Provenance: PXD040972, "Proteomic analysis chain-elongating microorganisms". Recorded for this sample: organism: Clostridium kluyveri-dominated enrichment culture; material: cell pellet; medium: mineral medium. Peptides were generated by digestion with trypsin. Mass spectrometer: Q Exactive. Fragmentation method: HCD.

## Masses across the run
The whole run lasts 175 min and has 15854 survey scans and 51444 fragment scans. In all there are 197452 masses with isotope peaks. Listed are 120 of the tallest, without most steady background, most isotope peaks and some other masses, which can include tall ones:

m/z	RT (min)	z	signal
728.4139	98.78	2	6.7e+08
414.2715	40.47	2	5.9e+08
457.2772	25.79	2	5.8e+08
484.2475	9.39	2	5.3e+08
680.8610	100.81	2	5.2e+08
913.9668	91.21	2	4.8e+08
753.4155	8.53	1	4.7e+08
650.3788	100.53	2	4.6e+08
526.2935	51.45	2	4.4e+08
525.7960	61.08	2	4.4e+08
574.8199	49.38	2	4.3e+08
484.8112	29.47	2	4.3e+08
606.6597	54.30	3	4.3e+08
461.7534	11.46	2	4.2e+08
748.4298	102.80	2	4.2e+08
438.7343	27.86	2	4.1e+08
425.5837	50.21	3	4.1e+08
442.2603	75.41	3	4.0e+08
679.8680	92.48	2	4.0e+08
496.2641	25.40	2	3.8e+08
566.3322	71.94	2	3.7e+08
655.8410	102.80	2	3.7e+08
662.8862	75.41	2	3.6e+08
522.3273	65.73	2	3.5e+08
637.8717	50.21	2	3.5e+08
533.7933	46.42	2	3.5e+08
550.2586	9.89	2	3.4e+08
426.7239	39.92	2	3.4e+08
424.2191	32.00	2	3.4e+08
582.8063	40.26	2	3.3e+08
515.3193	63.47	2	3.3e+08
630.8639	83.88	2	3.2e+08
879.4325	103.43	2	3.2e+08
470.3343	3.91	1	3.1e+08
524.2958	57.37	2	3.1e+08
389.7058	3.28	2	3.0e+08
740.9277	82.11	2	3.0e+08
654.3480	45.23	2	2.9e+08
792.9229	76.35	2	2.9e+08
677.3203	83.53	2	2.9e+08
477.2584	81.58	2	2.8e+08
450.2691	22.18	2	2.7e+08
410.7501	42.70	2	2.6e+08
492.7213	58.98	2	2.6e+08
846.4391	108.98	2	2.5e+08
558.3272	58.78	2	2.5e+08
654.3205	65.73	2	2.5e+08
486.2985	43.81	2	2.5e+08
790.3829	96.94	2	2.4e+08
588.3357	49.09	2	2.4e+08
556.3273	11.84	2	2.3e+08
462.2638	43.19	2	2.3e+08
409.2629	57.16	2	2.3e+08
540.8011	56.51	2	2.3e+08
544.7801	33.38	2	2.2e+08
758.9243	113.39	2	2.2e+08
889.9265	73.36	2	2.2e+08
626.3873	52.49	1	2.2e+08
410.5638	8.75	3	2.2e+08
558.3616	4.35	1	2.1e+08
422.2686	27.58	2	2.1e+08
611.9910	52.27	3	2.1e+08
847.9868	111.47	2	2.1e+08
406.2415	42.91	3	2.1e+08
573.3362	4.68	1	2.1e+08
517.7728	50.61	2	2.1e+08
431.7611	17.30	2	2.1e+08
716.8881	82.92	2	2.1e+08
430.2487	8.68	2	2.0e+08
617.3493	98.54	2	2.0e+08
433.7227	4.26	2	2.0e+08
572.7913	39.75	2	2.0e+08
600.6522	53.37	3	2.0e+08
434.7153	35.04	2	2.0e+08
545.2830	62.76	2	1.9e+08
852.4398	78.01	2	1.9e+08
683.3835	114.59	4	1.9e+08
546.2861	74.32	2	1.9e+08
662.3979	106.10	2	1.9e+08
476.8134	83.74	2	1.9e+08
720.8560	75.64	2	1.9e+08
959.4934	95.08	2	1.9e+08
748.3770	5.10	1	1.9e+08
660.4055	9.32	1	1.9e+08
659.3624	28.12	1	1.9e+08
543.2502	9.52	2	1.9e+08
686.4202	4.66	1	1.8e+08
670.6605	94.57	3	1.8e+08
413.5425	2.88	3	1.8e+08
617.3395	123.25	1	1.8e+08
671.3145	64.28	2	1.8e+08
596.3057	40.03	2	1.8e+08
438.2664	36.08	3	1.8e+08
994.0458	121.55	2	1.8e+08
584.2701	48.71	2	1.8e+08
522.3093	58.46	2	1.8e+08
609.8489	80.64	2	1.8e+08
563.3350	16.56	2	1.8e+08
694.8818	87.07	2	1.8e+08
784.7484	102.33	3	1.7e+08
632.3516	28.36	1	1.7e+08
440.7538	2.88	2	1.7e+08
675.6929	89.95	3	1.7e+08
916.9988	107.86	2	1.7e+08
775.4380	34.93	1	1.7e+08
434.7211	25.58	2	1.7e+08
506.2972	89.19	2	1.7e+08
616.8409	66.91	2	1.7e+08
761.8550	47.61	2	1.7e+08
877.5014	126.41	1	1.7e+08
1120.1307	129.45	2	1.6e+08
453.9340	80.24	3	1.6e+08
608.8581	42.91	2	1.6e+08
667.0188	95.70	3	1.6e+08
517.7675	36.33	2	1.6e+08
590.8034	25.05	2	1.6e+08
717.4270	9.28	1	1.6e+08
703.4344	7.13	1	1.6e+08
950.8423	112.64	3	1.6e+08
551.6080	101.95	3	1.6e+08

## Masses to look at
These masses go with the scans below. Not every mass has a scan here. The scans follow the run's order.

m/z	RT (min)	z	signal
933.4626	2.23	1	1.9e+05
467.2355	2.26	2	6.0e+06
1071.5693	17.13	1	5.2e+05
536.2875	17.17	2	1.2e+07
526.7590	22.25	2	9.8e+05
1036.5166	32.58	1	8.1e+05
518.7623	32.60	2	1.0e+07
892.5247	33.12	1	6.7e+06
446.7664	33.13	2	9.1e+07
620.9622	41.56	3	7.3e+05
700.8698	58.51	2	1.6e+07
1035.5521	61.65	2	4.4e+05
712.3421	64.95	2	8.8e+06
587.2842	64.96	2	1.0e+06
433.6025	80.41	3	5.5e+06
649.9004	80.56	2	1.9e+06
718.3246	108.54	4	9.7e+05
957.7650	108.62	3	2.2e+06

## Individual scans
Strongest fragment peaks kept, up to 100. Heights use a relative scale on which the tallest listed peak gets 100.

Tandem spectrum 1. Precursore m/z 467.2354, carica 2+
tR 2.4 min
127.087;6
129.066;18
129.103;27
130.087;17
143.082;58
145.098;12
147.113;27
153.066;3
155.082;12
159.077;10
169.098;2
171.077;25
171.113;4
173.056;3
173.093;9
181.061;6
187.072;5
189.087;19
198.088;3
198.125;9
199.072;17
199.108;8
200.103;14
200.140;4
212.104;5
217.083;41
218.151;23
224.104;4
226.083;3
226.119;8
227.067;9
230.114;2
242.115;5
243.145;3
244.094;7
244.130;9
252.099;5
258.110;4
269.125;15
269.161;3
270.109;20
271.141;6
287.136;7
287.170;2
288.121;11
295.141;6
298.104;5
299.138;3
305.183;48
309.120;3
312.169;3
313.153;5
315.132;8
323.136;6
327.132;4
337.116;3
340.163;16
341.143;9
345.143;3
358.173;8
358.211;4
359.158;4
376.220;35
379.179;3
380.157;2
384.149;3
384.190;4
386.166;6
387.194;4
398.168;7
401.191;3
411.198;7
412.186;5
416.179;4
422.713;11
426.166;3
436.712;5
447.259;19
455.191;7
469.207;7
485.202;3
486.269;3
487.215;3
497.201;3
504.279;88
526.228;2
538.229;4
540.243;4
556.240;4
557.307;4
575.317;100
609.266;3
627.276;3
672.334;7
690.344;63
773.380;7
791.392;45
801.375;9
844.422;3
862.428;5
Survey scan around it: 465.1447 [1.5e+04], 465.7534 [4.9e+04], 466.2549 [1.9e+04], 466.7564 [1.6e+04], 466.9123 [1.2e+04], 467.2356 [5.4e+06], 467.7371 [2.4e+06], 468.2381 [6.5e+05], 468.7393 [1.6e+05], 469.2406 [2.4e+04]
Top hit: AATDAGAASAK
Certainty: very strong
Explained peaks: 129.07 -> AG internal, 129.10 -> y1-H2O+, 130.09 -> y1-NH3+, 143.08 -> b2+, 145.10 -> AT-CO internal, 147.11 -> y1+, 155.08 -> AT-H2O internal, 159.08 -> AS internal, 173.09 -> AT internal, 187.07 -> DA internal, 189.09 -> TD-CO internal, 199.07 -> TD-H2O internal, 200.10 -> AGA internal, 200.14 -> y2-H2O+, 212.10 -> AAS-H2O internal, 217.08 -> TD internal, 218.15 -> y2+, 226.12 -> b3-H2O+, 230.11 -> AAS internal, 244.09 -> DAG internal, 244.13 -> b3+, 270.11 -> ATD-H2O internal, 271.14 -> AGAA internal, 287.14 -> GAAS internal, 287.17 -> y3-H2O+, 288.12 -> ATD internal, 305.18 -> y3+, 315.13 -> DAGA internal, 341.14 -> b4-H2O+, 345.14 -> TDAG internal, 358.21 -> y4-H2O+, 359.16 -> b4+, 376.22 -> y4+, 387.19 -> y9-H2O++, 412.19 -> b5-H2O+, 422.71 -> y10-H2O++, 447.26 -> y5+, 469.21 -> b6-H2O+, 486.27 -> y6-H2O+, 487.22 -> b6+, 504.28 -> y6+, 540.24 -> b7-H2O+, 557.31 -> y7-H2O+, 575.32 -> y7+, 672.33 -> y8-H2O+, 690.34 -> y8+, 773.38 -> y9-H2O+, 791.39 -> y9+, 844.42 -> y10-H2O+, 862.43 -> y10+

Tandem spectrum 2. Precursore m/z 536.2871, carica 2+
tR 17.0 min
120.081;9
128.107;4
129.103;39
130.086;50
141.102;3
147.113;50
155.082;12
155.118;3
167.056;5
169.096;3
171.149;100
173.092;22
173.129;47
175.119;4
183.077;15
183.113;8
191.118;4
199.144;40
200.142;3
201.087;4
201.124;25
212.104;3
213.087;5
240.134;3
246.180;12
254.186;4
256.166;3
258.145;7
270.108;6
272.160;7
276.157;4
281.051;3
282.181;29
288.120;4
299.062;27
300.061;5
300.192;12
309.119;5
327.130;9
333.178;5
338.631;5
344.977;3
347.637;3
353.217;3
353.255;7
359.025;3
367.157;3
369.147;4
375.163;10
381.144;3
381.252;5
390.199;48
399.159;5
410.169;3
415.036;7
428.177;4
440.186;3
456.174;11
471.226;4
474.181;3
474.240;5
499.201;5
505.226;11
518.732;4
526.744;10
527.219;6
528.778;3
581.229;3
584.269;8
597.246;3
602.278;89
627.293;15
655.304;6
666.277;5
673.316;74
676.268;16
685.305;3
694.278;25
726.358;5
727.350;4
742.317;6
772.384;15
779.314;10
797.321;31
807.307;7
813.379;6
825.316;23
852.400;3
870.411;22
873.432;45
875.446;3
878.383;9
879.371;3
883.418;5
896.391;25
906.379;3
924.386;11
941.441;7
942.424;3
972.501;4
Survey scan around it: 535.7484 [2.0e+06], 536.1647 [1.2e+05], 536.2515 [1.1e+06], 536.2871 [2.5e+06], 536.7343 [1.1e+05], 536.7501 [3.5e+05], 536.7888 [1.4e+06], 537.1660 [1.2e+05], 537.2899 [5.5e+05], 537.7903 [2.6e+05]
Top hit: VVTVAPDGGEK
Certainty: very strong
Explained peaks: 129.10 -> y1-H2O+, 130.09 -> y1-NH3+, 141.10 -> AP-CO internal, 147.11 -> y1+, 169.10 -> AP internal, 171.15 -> a2+, 173.13 -> VT-CO internal, 183.11 -> VT-H2O internal, 199.14 -> b2+, 201.12 -> VT internal, 213.09 -> PD internal, 258.15 -> y2-H2O+, 270.11 -> PDG internal, 272.16 -> TVA internal, 276.16 -> y2+, 282.18 -> b3-H2O+, 300.19 -> b3+, 327.13 -> PDGG internal, 333.18 -> y3+, 381.25 -> b4-H2O+, 390.20 -> y4+, 456.17 -> PDGGE internal, 505.23 -> y5+, 584.27 -> y6-H2O+, 602.28 -> y6+, 655.30 -> y7-H2O+, 673.32 -> y7+, 772.38 -> y8+, 873.43 -> y9+, 972.50 -> y10+

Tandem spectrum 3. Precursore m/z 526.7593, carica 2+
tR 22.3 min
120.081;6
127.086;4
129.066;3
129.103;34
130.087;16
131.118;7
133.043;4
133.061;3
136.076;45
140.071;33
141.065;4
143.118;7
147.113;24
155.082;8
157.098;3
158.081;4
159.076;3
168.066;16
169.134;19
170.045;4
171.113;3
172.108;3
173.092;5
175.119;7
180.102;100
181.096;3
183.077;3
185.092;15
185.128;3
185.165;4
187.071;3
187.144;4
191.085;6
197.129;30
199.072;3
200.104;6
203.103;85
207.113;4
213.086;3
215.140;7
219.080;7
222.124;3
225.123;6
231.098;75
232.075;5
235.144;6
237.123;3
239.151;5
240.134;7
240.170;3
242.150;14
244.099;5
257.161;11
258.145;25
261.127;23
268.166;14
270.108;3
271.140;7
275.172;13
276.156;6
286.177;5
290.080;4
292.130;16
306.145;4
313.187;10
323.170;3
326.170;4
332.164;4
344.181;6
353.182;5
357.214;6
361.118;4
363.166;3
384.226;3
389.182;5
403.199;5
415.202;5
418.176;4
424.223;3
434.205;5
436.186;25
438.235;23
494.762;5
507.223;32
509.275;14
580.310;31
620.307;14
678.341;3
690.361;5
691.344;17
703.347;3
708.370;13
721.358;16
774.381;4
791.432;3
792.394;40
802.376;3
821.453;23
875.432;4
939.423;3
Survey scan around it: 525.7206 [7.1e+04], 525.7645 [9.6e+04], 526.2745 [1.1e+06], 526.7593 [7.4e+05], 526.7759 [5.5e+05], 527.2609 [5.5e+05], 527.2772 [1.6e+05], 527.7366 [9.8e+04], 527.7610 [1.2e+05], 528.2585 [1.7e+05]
Top hit: LM(+15.99)ATIAC(+57.02)EK
Certainty: very strong
Explained peaks: 129.10 -> y1-H2O+, 130.09 -> y1-NH3+, 133.04 -> C(cam) immonium, 147.11 -> y1+, 197.13 -> b2-CH4SO+, 258.15 -> y2-H2O+, 261.13 -> b2+, 268.17 -> b3-CH4SO+, 276.16 -> y2+, 286.18 -> ATI internal, 332.16 -> b3+, 357.21 -> ATIA internal, 361.12 -> AC(+57.02)E internal, 415.20 -> b4-H2O+, 418.18 -> y3-H2O+, 436.19 -> y3+, 494.76 -> precursor-CH4SO++, 507.22 -> y4+, 620.31 -> y5+, 703.35 -> y6-H2O+, 721.36 -> y6+, 774.38 -> y7-H2O+, 792.39 -> y7+, 875.43 -> y8-CH4SO+, 939.42 -> y8+

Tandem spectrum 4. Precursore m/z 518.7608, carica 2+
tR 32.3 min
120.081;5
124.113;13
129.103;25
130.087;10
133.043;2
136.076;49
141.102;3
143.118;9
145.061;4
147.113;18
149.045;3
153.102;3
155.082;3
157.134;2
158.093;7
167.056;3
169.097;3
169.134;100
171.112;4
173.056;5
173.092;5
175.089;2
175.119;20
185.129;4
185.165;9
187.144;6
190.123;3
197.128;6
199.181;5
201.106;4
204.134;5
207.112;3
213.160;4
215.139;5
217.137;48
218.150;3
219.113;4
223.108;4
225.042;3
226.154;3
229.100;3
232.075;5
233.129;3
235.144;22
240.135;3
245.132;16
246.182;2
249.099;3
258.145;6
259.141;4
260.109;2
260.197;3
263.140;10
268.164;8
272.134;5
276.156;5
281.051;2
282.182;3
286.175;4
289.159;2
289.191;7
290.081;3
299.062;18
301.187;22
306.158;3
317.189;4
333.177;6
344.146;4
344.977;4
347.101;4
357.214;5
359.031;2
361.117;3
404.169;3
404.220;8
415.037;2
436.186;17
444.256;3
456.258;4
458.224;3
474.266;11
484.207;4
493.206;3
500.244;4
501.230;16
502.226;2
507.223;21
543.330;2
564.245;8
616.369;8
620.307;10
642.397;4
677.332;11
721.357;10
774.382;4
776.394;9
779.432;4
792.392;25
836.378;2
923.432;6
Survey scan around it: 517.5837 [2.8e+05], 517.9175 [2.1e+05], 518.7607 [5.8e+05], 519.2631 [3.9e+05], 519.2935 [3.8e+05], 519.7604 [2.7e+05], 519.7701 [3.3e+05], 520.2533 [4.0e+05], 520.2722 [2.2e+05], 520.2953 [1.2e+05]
Compared with scan 3, the neutral mass is about 16.00 Da lighter. Recurring here: that scan's y1+, y2+, y3+, y4+, y5+, y6+ and y7+. Shifted by that mass: that scan's b2+ to 245.13, y8+ to 923.43.
Top hit: LMATIAC(+57.02)EK
Certainty: very strong
Explained peaks: 129.10 -> y1-H2O+, 130.09 -> y1-NH3+, 133.04 -> C(cam) immonium, 147.11 -> y1+, 217.14 -> a2+, 245.13 -> b2+, 258.15 -> y2-H2O+, 268.16 -> ATI-H2O internal, 276.16 -> y2+, 286.18 -> ATI internal, 357.21 -> ATIA internal, 361.12 -> AC(+57.02)E internal, 436.19 -> y3+, 507.22 -> y4+, 620.31 -> y5+, 721.36 -> y6+, 774.38 -> y7-H2O+, 792.39 -> y7+, 923.43 -> y8+

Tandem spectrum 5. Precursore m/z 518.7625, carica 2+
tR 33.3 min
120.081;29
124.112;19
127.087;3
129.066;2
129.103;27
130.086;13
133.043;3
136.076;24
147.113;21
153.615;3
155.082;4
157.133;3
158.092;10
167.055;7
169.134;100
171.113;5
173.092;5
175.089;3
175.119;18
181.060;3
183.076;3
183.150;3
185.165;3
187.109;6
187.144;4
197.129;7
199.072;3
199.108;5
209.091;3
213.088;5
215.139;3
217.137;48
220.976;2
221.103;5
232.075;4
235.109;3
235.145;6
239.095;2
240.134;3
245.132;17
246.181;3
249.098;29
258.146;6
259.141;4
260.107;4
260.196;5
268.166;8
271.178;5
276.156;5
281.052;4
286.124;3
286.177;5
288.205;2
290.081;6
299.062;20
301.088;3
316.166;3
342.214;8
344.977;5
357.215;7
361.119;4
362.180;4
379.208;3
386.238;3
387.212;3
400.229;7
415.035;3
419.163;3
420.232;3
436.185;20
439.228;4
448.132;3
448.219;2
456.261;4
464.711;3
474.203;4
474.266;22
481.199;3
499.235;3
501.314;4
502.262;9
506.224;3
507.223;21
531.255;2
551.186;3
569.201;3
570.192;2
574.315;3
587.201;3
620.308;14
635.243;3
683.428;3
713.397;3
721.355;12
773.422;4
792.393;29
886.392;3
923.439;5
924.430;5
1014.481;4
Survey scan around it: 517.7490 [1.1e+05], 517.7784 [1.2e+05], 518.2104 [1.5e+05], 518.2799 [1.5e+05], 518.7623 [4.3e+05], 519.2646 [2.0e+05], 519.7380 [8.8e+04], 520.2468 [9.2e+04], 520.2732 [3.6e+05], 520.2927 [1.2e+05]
The same precursor as scan 4. The peaks in common include that scan's y1+, y2+, y3+, y4+, y5+, y6+, y7+ and y8+.
Top hit: LMATIAC(+57.02)EK
Certainty: very strong
Explained peaks: 129.10 -> y1-H2O+, 130.09 -> y1-NH3+, 133.04 -> C(cam) immonium, 147.11 -> y1+, 217.14 -> a2+, 245.13 -> b2+, 258.15 -> y2-H2O+, 268.17 -> ATI-H2O internal, 276.16 -> y2+, 286.18 -> ATI internal, 316.17 -> b3+, 357.22 -> ATIA internal, 361.12 -> AC(+57.02)E internal, 419.16 -> y3-NH3+, 436.19 -> y3+, 474.20 -> IAC(+57.02)E internal, 507.22 -> y4+, 620.31 -> y5+, 721.36 -> y6+, 792.39 -> y7+, 923.44 -> y8+

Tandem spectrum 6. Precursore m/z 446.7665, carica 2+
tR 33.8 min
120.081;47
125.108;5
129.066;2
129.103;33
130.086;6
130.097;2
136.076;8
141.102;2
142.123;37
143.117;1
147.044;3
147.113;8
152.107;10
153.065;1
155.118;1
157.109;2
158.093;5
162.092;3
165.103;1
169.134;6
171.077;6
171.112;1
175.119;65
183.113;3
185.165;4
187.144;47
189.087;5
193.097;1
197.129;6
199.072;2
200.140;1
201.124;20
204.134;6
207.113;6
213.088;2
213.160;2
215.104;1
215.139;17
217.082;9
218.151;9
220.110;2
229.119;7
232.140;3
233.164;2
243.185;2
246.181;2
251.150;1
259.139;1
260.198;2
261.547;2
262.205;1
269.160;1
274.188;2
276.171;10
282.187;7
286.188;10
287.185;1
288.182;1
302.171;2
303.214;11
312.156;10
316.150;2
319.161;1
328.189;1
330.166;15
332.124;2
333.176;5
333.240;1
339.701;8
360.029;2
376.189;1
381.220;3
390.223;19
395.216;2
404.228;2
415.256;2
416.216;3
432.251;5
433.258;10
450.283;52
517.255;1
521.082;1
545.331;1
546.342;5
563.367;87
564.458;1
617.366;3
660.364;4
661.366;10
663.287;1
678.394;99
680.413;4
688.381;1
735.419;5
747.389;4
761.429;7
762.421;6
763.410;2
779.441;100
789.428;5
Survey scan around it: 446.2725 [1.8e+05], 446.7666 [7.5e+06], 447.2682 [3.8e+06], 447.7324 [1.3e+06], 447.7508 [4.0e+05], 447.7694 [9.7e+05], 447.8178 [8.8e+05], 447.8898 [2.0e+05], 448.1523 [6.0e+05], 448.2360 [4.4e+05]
Top hit: ITDIFKR
Certainty: strong
Explained peaks: 120.08 -> F immonium, 157.11 -> y1-H2O+, 158.09 -> y1-NH3+, 175.12 -> y1+, 187.14 -> a2+, 189.09 -> TD-CO internal, 197.13 -> b2-H2O+, 199.07 -> TD-H2O internal, 201.12 -> DI-CO internal, 215.14 -> b2+, 217.08 -> TD internal, 229.12 -> DI internal, 276.17 -> FK internal, 282.19 -> y4++, 286.19 -> y2-NH3+, 302.17 -> a3+, 303.21 -> y2+, 312.16 -> b3-H2O+, 330.17 -> b3+, 339.70 -> y5++, 376.19 -> DIF internal, 381.22 -> y6-H2O++, 390.22 -> y6++, 433.26 -> y3-NH3+, 450.28 -> y3+, 546.34 -> y4-NH3+, 563.37 -> y4+, 661.37 -> y5-NH3+, 678.39 -> y5+, 761.43 -> y6-H2O+, 762.42 -> y6-NH3+, 779.44 -> y6+

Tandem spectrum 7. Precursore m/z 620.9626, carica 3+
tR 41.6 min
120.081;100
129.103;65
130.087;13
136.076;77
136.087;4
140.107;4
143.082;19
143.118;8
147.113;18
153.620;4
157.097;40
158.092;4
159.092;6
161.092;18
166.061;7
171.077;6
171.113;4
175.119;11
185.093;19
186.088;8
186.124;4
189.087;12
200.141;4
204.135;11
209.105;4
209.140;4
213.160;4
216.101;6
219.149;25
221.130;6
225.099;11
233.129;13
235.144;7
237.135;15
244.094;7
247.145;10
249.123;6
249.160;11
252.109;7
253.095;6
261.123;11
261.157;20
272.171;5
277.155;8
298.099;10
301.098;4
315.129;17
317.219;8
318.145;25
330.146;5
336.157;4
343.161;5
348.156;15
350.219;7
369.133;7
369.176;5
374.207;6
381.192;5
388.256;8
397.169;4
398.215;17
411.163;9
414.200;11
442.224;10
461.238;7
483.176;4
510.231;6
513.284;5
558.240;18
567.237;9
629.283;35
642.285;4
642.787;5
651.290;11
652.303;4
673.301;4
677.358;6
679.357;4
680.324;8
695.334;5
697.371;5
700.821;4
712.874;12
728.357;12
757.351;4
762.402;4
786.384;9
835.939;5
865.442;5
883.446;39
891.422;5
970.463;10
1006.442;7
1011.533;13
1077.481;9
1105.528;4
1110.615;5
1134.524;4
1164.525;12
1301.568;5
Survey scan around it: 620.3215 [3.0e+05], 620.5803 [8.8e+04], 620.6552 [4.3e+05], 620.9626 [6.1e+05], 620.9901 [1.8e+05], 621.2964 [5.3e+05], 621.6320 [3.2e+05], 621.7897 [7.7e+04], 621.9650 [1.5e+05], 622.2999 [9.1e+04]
Top hit: SPYLVHSADYVAC(+57.02)HNK
Certainty: very strong
Explained peaks: 129.10 -> y1-H2O+, 130.09 -> y1-NH3+, 136.08 -> Y immonium, 147.11 -> y1+, 157.10 -> a2+, 185.09 -> b2+, 261.16 -> y2+, 330.15 -> b3-H2O+, 348.16 -> b3+, 350.22 -> LVH internal, 369.13 -> AC(+57.02)H internal, 374.21 -> PYL internal, 381.19 -> y3-NH3+, 398.22 -> y3+, 411.16 -> HSAD internal, 461.24 -> b4+, 483.18 -> AC(+57.02)HN internal, 513.28 -> YLVH internal, 558.24 -> y4+, 629.28 -> y5+, 642.29 -> y11-H2O++, 642.79 -> y11-H2O++ iso1, 651.29 -> y11++, 679.36 -> b6-H2O+, 697.37 -> b6+, 700.82 -> y12++, 728.36 -> y6+, 891.42 -> y7+, 970.46 -> b9+, 1006.44 -> y8+, 1077.48 -> y9+, 1164.53 -> y10+, 1301.57 -> y11+

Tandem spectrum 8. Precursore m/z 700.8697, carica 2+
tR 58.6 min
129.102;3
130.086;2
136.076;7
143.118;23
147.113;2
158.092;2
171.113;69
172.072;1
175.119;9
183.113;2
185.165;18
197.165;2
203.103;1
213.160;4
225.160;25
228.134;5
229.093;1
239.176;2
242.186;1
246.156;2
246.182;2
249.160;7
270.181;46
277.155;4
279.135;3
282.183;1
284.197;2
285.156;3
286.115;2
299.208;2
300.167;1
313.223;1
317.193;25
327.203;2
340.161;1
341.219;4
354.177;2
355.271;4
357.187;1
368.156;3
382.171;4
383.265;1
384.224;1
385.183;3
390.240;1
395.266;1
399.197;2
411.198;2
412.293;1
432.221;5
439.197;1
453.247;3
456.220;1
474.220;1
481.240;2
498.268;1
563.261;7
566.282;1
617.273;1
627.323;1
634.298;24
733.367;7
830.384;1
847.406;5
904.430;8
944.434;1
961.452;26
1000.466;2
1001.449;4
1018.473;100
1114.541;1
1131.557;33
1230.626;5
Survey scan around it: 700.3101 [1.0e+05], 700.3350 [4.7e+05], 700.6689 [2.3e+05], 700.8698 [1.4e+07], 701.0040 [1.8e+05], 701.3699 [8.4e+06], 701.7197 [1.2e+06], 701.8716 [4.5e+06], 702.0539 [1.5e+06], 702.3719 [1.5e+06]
Top hit: VAVIGGGNVAMDAAR
Certainty: very strong
Explained peaks: 143.12 -> a2+, 158.09 -> y1-NH3+, 171.11 -> b2+, 172.07 -> GN internal, 175.12 -> y1+, 185.17 -> VI-CO internal, 213.16 -> VI internal, 228.13 -> IGG internal, 229.09 -> GGN internal, 242.19 -> a3+, 246.16 -> y2+, 270.18 -> b3+, 284.20 -> AVI internal, 285.16 -> NVA internal, 286.12 -> GGGN internal, 300.17 -> y3-NH3+, 317.19 -> y3+, 327.20 -> VIGG internal, 341.22 -> AVIG internal, 355.27 -> a4+, 383.27 -> b4+, 432.22 -> y4+, 563.26 -> y5+, 566.28 -> y12++, 617.27 -> y6-NH3+, 634.30 -> y6+, 733.37 -> y7+, 830.38 -> y8-NH3+, 847.41 -> y8+, 904.43 -> y9+, 944.43 -> y10-NH3+, 961.45 -> y10+, 1000.47 -> y11-H2O+, 1001.45 -> y11-NH3+, 1018.47 -> y11+, 1114.54 -> y12-NH3+, 1131.56 -> y12+, 1230.63 -> y13+

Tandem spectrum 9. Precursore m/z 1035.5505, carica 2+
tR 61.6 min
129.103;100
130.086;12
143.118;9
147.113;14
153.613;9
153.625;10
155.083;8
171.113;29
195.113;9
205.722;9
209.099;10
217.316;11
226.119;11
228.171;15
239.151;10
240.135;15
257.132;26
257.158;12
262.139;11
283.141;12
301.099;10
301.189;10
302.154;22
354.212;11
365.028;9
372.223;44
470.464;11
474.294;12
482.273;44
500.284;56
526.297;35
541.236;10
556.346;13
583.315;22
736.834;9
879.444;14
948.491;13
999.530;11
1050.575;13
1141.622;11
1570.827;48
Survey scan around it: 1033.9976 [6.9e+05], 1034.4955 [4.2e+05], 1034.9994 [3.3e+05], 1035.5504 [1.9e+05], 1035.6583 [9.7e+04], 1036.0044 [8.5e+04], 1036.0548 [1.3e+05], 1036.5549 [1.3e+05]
Top hit: GSVKQPGQFAANETVAIAGPK
Certainty: strong
Explained peaks: 129.10 -> y1-H2O+, 130.09 -> y1-NH3+, 147.11 -> y1+, 226.12 -> b3-H2O+, 283.14 -> QPG internal, 301.19 -> y3+, 354.21 -> b4-H2O+, 372.22 -> b4+, 482.27 -> b5-H2O+, 500.28 -> b5+, 556.35 -> y6+, 1141.62 -> y12+, 1570.83 -> y16+

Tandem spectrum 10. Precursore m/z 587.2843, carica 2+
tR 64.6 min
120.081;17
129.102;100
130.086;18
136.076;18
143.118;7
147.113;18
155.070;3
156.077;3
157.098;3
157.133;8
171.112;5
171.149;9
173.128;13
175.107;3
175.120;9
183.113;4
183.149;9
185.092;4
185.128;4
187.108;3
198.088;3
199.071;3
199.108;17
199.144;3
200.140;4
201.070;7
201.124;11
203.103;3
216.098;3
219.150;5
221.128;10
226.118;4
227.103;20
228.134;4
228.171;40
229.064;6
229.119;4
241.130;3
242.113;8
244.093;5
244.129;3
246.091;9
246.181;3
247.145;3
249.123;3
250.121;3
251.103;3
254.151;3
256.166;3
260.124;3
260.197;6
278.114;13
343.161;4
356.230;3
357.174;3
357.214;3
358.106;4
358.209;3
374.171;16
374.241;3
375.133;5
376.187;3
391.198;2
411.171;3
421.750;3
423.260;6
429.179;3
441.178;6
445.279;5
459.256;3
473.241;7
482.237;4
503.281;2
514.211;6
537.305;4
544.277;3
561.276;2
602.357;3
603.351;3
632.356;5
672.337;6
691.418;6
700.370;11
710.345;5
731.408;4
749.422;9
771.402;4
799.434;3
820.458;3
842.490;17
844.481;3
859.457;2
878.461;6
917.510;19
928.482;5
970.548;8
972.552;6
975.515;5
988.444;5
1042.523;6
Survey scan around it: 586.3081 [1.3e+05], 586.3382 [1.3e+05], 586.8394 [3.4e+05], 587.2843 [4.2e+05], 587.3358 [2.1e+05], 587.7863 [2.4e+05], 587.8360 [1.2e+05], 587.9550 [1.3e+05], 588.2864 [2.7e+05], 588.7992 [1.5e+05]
Top hit: MNEVYNYLK
Certainty: very strong
Explained peaks: 129.10 -> y1-H2O+, 130.09 -> y1-NH3+, 136.08 -> Y immonium, 147.11 -> y1+, 229.06 -> b2-NH3+, 246.09 -> b2+, 260.20 -> y2+, 358.11 -> b3-NH3+, 375.13 -> b3+, 423.26 -> y3+, 537.31 -> y4+, 700.37 -> y5+, 799.43 -> y6+, 928.48 -> y7+, 1042.52 -> y8+

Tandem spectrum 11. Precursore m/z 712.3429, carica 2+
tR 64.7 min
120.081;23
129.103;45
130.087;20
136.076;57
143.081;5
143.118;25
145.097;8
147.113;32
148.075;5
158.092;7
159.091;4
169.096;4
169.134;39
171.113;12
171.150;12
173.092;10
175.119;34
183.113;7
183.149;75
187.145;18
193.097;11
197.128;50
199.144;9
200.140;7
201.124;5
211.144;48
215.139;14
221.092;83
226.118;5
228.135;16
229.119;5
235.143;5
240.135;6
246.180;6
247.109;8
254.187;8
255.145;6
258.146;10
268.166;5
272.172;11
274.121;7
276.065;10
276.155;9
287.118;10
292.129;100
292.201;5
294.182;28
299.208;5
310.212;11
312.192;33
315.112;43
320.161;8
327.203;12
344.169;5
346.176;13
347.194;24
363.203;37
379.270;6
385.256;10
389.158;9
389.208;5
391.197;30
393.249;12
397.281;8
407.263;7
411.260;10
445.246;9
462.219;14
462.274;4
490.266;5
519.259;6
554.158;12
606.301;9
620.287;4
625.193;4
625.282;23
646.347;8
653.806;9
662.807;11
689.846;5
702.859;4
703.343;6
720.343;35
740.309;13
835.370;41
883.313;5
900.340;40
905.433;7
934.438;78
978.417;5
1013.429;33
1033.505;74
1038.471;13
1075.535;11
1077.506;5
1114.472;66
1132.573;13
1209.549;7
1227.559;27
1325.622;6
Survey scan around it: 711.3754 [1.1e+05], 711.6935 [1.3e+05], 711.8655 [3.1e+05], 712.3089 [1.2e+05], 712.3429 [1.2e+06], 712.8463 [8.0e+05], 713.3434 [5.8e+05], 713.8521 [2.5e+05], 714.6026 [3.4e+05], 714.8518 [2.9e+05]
Top hit: VPLTIC(+57.02)DYDAEK
Certainty: very strong
Explained peaks: 129.10 -> y1-H2O+, 130.09 -> y1-NH3+, 136.08 -> Y immonium, 147.11 -> y1+, 169.13 -> a2+, 197.13 -> b2+, 258.15 -> y2-H2O+, 276.16 -> y2+, 292.20 -> b3-H2O+, 294.18 -> PLT-H2O internal, 310.21 -> b3+, 312.19 -> PLT internal, 347.19 -> y3+, 393.25 -> b4-H2O+, 411.26 -> b4+, 462.22 -> y4+, 554.16 -> C(+57.02)DYD internal, 625.28 -> y5+, 653.81 -> y11-H2O++, 662.81 -> y11++, 703.34 -> precursor-H2O++, 740.31 -> y6+, 883.31 -> y7-NH3+, 900.34 -> y7+, 1013.43 -> y8+, 1114.47 -> y9+, 1209.55 -> y10-H2O+, 1227.56 -> y10+

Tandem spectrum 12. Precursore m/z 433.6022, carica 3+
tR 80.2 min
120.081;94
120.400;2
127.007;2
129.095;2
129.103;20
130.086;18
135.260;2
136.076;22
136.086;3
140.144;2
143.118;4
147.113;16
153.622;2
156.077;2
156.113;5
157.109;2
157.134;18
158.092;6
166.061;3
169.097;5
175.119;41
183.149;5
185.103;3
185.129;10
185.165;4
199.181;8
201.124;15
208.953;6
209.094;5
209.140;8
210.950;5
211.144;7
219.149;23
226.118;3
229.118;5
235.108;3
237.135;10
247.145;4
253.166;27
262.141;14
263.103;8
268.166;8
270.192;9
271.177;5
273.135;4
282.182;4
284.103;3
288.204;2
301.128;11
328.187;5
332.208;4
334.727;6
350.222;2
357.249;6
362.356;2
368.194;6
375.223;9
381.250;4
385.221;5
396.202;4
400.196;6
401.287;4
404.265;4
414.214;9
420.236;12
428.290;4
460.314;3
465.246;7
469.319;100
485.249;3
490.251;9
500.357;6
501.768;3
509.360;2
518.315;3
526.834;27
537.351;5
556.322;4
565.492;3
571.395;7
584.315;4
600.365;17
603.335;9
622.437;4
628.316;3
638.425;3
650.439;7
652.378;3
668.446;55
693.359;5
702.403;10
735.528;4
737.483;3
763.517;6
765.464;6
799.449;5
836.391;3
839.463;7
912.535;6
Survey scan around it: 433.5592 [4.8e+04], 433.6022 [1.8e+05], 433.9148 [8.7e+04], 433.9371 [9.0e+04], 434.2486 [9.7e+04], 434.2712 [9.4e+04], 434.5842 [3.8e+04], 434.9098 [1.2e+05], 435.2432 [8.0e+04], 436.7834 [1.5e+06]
Top hit: VFDLRPAVIIR
Certainty: very strong
Explained peaks: 120.08 -> F immonium, 157.11 -> y1-H2O+, 158.09 -> y1-NH3+, 169.10 -> PA internal, 175.12 -> y1+, 201.12 -> DL-CO internal, 219.15 -> a2+, 229.12 -> DL internal, 235.11 -> FD-CO internal, 247.15 -> b2+, 263.10 -> FD internal, 268.17 -> PAV internal, 270.19 -> y2-H2O+, 271.18 -> y2-NH3+, 288.20 -> y2+, 334.73 -> y6++, 381.25 -> PAVI internal, 385.22 -> DLR internal, 401.29 -> y3+, 404.27 -> y7-NH3++, 469.32 -> y8++, 500.36 -> y4+, 518.32 -> y9-NH3++, 526.83 -> y9++, 571.40 -> y5+, 600.37 -> y10++, 668.45 -> y6+, 799.45 -> b7+

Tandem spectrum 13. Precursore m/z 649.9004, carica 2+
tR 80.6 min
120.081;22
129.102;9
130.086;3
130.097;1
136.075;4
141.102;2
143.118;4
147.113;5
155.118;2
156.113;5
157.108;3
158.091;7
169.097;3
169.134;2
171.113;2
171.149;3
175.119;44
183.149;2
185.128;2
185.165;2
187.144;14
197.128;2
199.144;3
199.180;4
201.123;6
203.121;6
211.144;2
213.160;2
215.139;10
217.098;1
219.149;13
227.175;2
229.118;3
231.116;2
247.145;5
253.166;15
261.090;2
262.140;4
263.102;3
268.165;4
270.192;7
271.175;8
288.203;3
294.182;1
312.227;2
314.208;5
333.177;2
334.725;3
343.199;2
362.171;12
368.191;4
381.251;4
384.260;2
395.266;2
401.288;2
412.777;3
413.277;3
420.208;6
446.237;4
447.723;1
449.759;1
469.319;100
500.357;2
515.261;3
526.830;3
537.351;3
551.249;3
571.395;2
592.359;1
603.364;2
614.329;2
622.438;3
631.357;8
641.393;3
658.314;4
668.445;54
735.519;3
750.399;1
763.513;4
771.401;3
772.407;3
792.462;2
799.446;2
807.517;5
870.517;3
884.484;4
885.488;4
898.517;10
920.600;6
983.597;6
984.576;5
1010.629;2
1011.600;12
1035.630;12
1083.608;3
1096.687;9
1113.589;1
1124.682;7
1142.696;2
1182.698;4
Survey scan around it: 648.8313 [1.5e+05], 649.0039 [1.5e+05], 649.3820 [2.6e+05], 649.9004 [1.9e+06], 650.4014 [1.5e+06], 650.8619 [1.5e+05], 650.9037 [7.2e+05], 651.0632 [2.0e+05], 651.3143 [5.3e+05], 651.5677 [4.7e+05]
Same neutral mass as scan 12, at another charge and at about the same time. Recurring here: scan 12's y2+, y3+, y4+, y5+, y6+, y6++, y8++ and y9++.
Top hit: VFDLRPAVIIR
Certainty: very strong
Explained peaks: 120.08 -> F immonium, 141.10 -> PA-CO internal, 143.12 -> AV-CO internal, 157.11 -> y1-H2O+, 158.09 -> y1-NH3+, 169.10 -> PA internal, 171.11 -> AV internal, 175.12 -> y1+, 185.17 -> VI-CO internal, 199.18 -> II-CO internal, 201.12 -> DL-CO internal, 213.16 -> VI internal, 219.15 -> a2+, 227.18 -> II internal, 229.12 -> DL internal, 247.15 -> b2+, 263.10 -> FD internal, 268.17 -> PAV internal, 270.19 -> y2-H2O+, 271.18 -> y2-NH3+, 288.20 -> y2+, 334.73 -> y6++, 362.17 -> b3+, 381.25 -> PAVI internal, 384.26 -> y3-NH3+, 401.29 -> y3+, 412.78 -> y7++, 413.28 -> y7++ iso1, 449.76 -> b8++, 469.32 -> y8++, 500.36 -> y4+, 526.83 -> y9++, 571.40 -> y5+, 603.36 -> a5+, 614.33 -> b5-NH3+, 631.36 -> b5+, 641.39 -> precursor-NH3++, 668.45 -> y6+, 799.45 -> b7+, 807.52 -> y7-NH3+, 870.52 -> a8+, 898.52 -> b8+, 920.60 -> y8-NH3+, 1011.60 -> b9+, 1035.63 -> y9-NH3+, 1096.69 -> a10+, 1124.68 -> b10+, 1182.70 -> y10-NH3+

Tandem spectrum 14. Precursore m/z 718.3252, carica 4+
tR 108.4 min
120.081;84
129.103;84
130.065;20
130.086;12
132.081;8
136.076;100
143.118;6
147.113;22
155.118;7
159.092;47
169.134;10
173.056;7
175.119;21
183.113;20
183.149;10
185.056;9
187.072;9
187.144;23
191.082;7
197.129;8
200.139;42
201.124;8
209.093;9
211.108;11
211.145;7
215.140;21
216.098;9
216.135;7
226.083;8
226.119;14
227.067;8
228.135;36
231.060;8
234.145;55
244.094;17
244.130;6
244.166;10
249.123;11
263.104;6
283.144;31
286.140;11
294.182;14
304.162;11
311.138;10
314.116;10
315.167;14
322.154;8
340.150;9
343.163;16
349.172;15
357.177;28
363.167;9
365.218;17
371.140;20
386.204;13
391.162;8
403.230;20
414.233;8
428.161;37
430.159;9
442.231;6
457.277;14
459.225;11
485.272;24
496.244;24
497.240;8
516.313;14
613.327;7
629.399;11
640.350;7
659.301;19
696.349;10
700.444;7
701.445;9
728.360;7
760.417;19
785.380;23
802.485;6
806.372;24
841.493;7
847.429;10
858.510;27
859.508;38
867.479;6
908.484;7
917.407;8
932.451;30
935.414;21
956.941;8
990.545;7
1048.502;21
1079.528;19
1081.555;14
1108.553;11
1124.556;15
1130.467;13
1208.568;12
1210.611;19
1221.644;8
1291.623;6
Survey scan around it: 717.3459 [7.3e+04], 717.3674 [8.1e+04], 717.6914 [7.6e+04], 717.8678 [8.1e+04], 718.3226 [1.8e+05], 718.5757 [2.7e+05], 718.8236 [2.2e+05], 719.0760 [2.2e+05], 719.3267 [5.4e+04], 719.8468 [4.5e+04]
Top hit: AKDAVQDDDGDYWTNKLEFYFDSK
Certainty: very strong
Explained peaks: 120.08 -> F immonium, 129.10 -> y1-H2O+, 130.09 -> y1-NH3+, 136.08 -> Y immonium, 147.11 -> y1+, 159.09 -> W immonium, 183.11 -> b2-NH3+, 200.14 -> b2+, 216.14 -> y2-H2O+, 234.15 -> y2+, 286.14 -> DAV internal, 315.17 -> b3+, 343.16 -> VQD internal, 349.17 -> y3+, 386.20 -> b4+, 414.23 -> KDAV internal, 457.28 -> a5+, 485.27 -> b5+, 496.24 -> y4+, 613.33 -> b6+, 659.30 -> y5+, 696.35 -> y11++, 728.36 -> b7+, 806.37 -> y6+, 917.41 -> y7-H2O+, 935.41 -> y7+, 956.94 -> y15++, 1048.50 -> y8+, 1130.47 -> b11+
Apparently also in the isolation window: INEFFGSFEAFK (2+, m/z 718.35): 228.14 -> b2+, 294.18 -> y2+, 357.18 -> b3+, 365.22 -> y3+, 785.38 -> y7+, 932.45 -> y8+, 1079.53 -> y9+, 1208.57 -> y10+

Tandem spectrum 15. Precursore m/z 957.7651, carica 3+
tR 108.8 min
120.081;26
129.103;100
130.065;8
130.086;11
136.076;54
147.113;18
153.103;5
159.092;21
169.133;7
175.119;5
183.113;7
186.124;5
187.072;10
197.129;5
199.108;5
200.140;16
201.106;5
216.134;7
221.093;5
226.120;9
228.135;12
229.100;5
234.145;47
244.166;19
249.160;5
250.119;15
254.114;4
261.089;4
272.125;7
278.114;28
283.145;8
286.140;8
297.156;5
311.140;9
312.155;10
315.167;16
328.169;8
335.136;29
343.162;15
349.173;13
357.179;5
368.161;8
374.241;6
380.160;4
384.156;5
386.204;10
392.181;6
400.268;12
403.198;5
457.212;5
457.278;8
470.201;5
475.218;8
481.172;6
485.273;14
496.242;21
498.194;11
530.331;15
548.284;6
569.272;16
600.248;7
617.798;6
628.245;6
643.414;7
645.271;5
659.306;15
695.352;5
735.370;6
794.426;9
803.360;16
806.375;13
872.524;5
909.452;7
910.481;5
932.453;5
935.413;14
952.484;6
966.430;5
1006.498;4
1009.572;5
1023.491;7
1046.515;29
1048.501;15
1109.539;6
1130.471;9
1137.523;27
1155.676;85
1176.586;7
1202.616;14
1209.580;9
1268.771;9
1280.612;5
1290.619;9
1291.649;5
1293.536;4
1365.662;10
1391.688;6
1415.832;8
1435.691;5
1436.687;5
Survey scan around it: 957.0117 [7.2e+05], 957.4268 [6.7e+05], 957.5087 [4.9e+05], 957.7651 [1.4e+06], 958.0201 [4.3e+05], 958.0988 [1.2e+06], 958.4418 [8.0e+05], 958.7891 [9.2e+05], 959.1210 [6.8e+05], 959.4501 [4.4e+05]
Top hit: AKDAVQDDDGDYWTNKLEFYFDSK via the M+1 peak
Certainty: very strong
Explained peaks: 120.08 -> F immonium, 129.10 -> y1-H2O+, 130.09 -> y1-NH3+, 136.08 -> Y immonium, 147.11 -> y1+, 159.09 -> W immonium, 183.11 -> b2-NH3+, 200.14 -> b2+, 216.13 -> y2-H2O+, 234.15 -> y2+, 286.14 -> DAV internal, 297.16 -> b3-H2O+, 315.17 -> b3+, 343.16 -> VQD internal, 349.17 -> y3+, 386.20 -> b4+, 457.28 -> a5+, 485.27 -> b5+, 496.24 -> y4+, 659.31 -> y5+, 806.38 -> y6+, 935.41 -> y7+, 1048.50 -> y8+, 1130.47 -> b11+, 1176.59 -> y9+, 1293.54 -> b12+, 1391.69 -> y11+

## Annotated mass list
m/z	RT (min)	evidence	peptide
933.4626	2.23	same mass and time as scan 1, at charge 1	AATDAGAASAK
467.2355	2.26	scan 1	AATDAGAASAK
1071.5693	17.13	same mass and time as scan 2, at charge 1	VVTVAPDGGEK
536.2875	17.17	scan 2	VVTVAPDGGEK
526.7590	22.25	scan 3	LM(+15.99)ATIAC(+57.02)EK
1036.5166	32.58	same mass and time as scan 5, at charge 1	LMATIAC(+57.02)EK
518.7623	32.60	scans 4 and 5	LMATIAC(+57.02)EK
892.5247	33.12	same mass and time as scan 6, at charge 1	ITDIFKR
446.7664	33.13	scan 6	ITDIFKR
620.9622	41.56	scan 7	SPYLVHSADYVAC(+57.02)HNK
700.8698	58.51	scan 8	VAVIGGGNVAMDAAR
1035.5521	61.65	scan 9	GSVKQPGQFAANETVAIAGPK
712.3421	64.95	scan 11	VPLTIC(+57.02)DYDAEK
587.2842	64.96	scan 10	MNEVYNYLK
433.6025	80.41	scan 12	VFDLRPAVIIR
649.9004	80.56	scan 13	VFDLRPAVIIR
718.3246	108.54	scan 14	AKDAVQDDDGDYWTNKLEFYFDSK
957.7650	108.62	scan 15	AKDAVQDDDGDYWTNKLEFYFDSK via the M+1 peak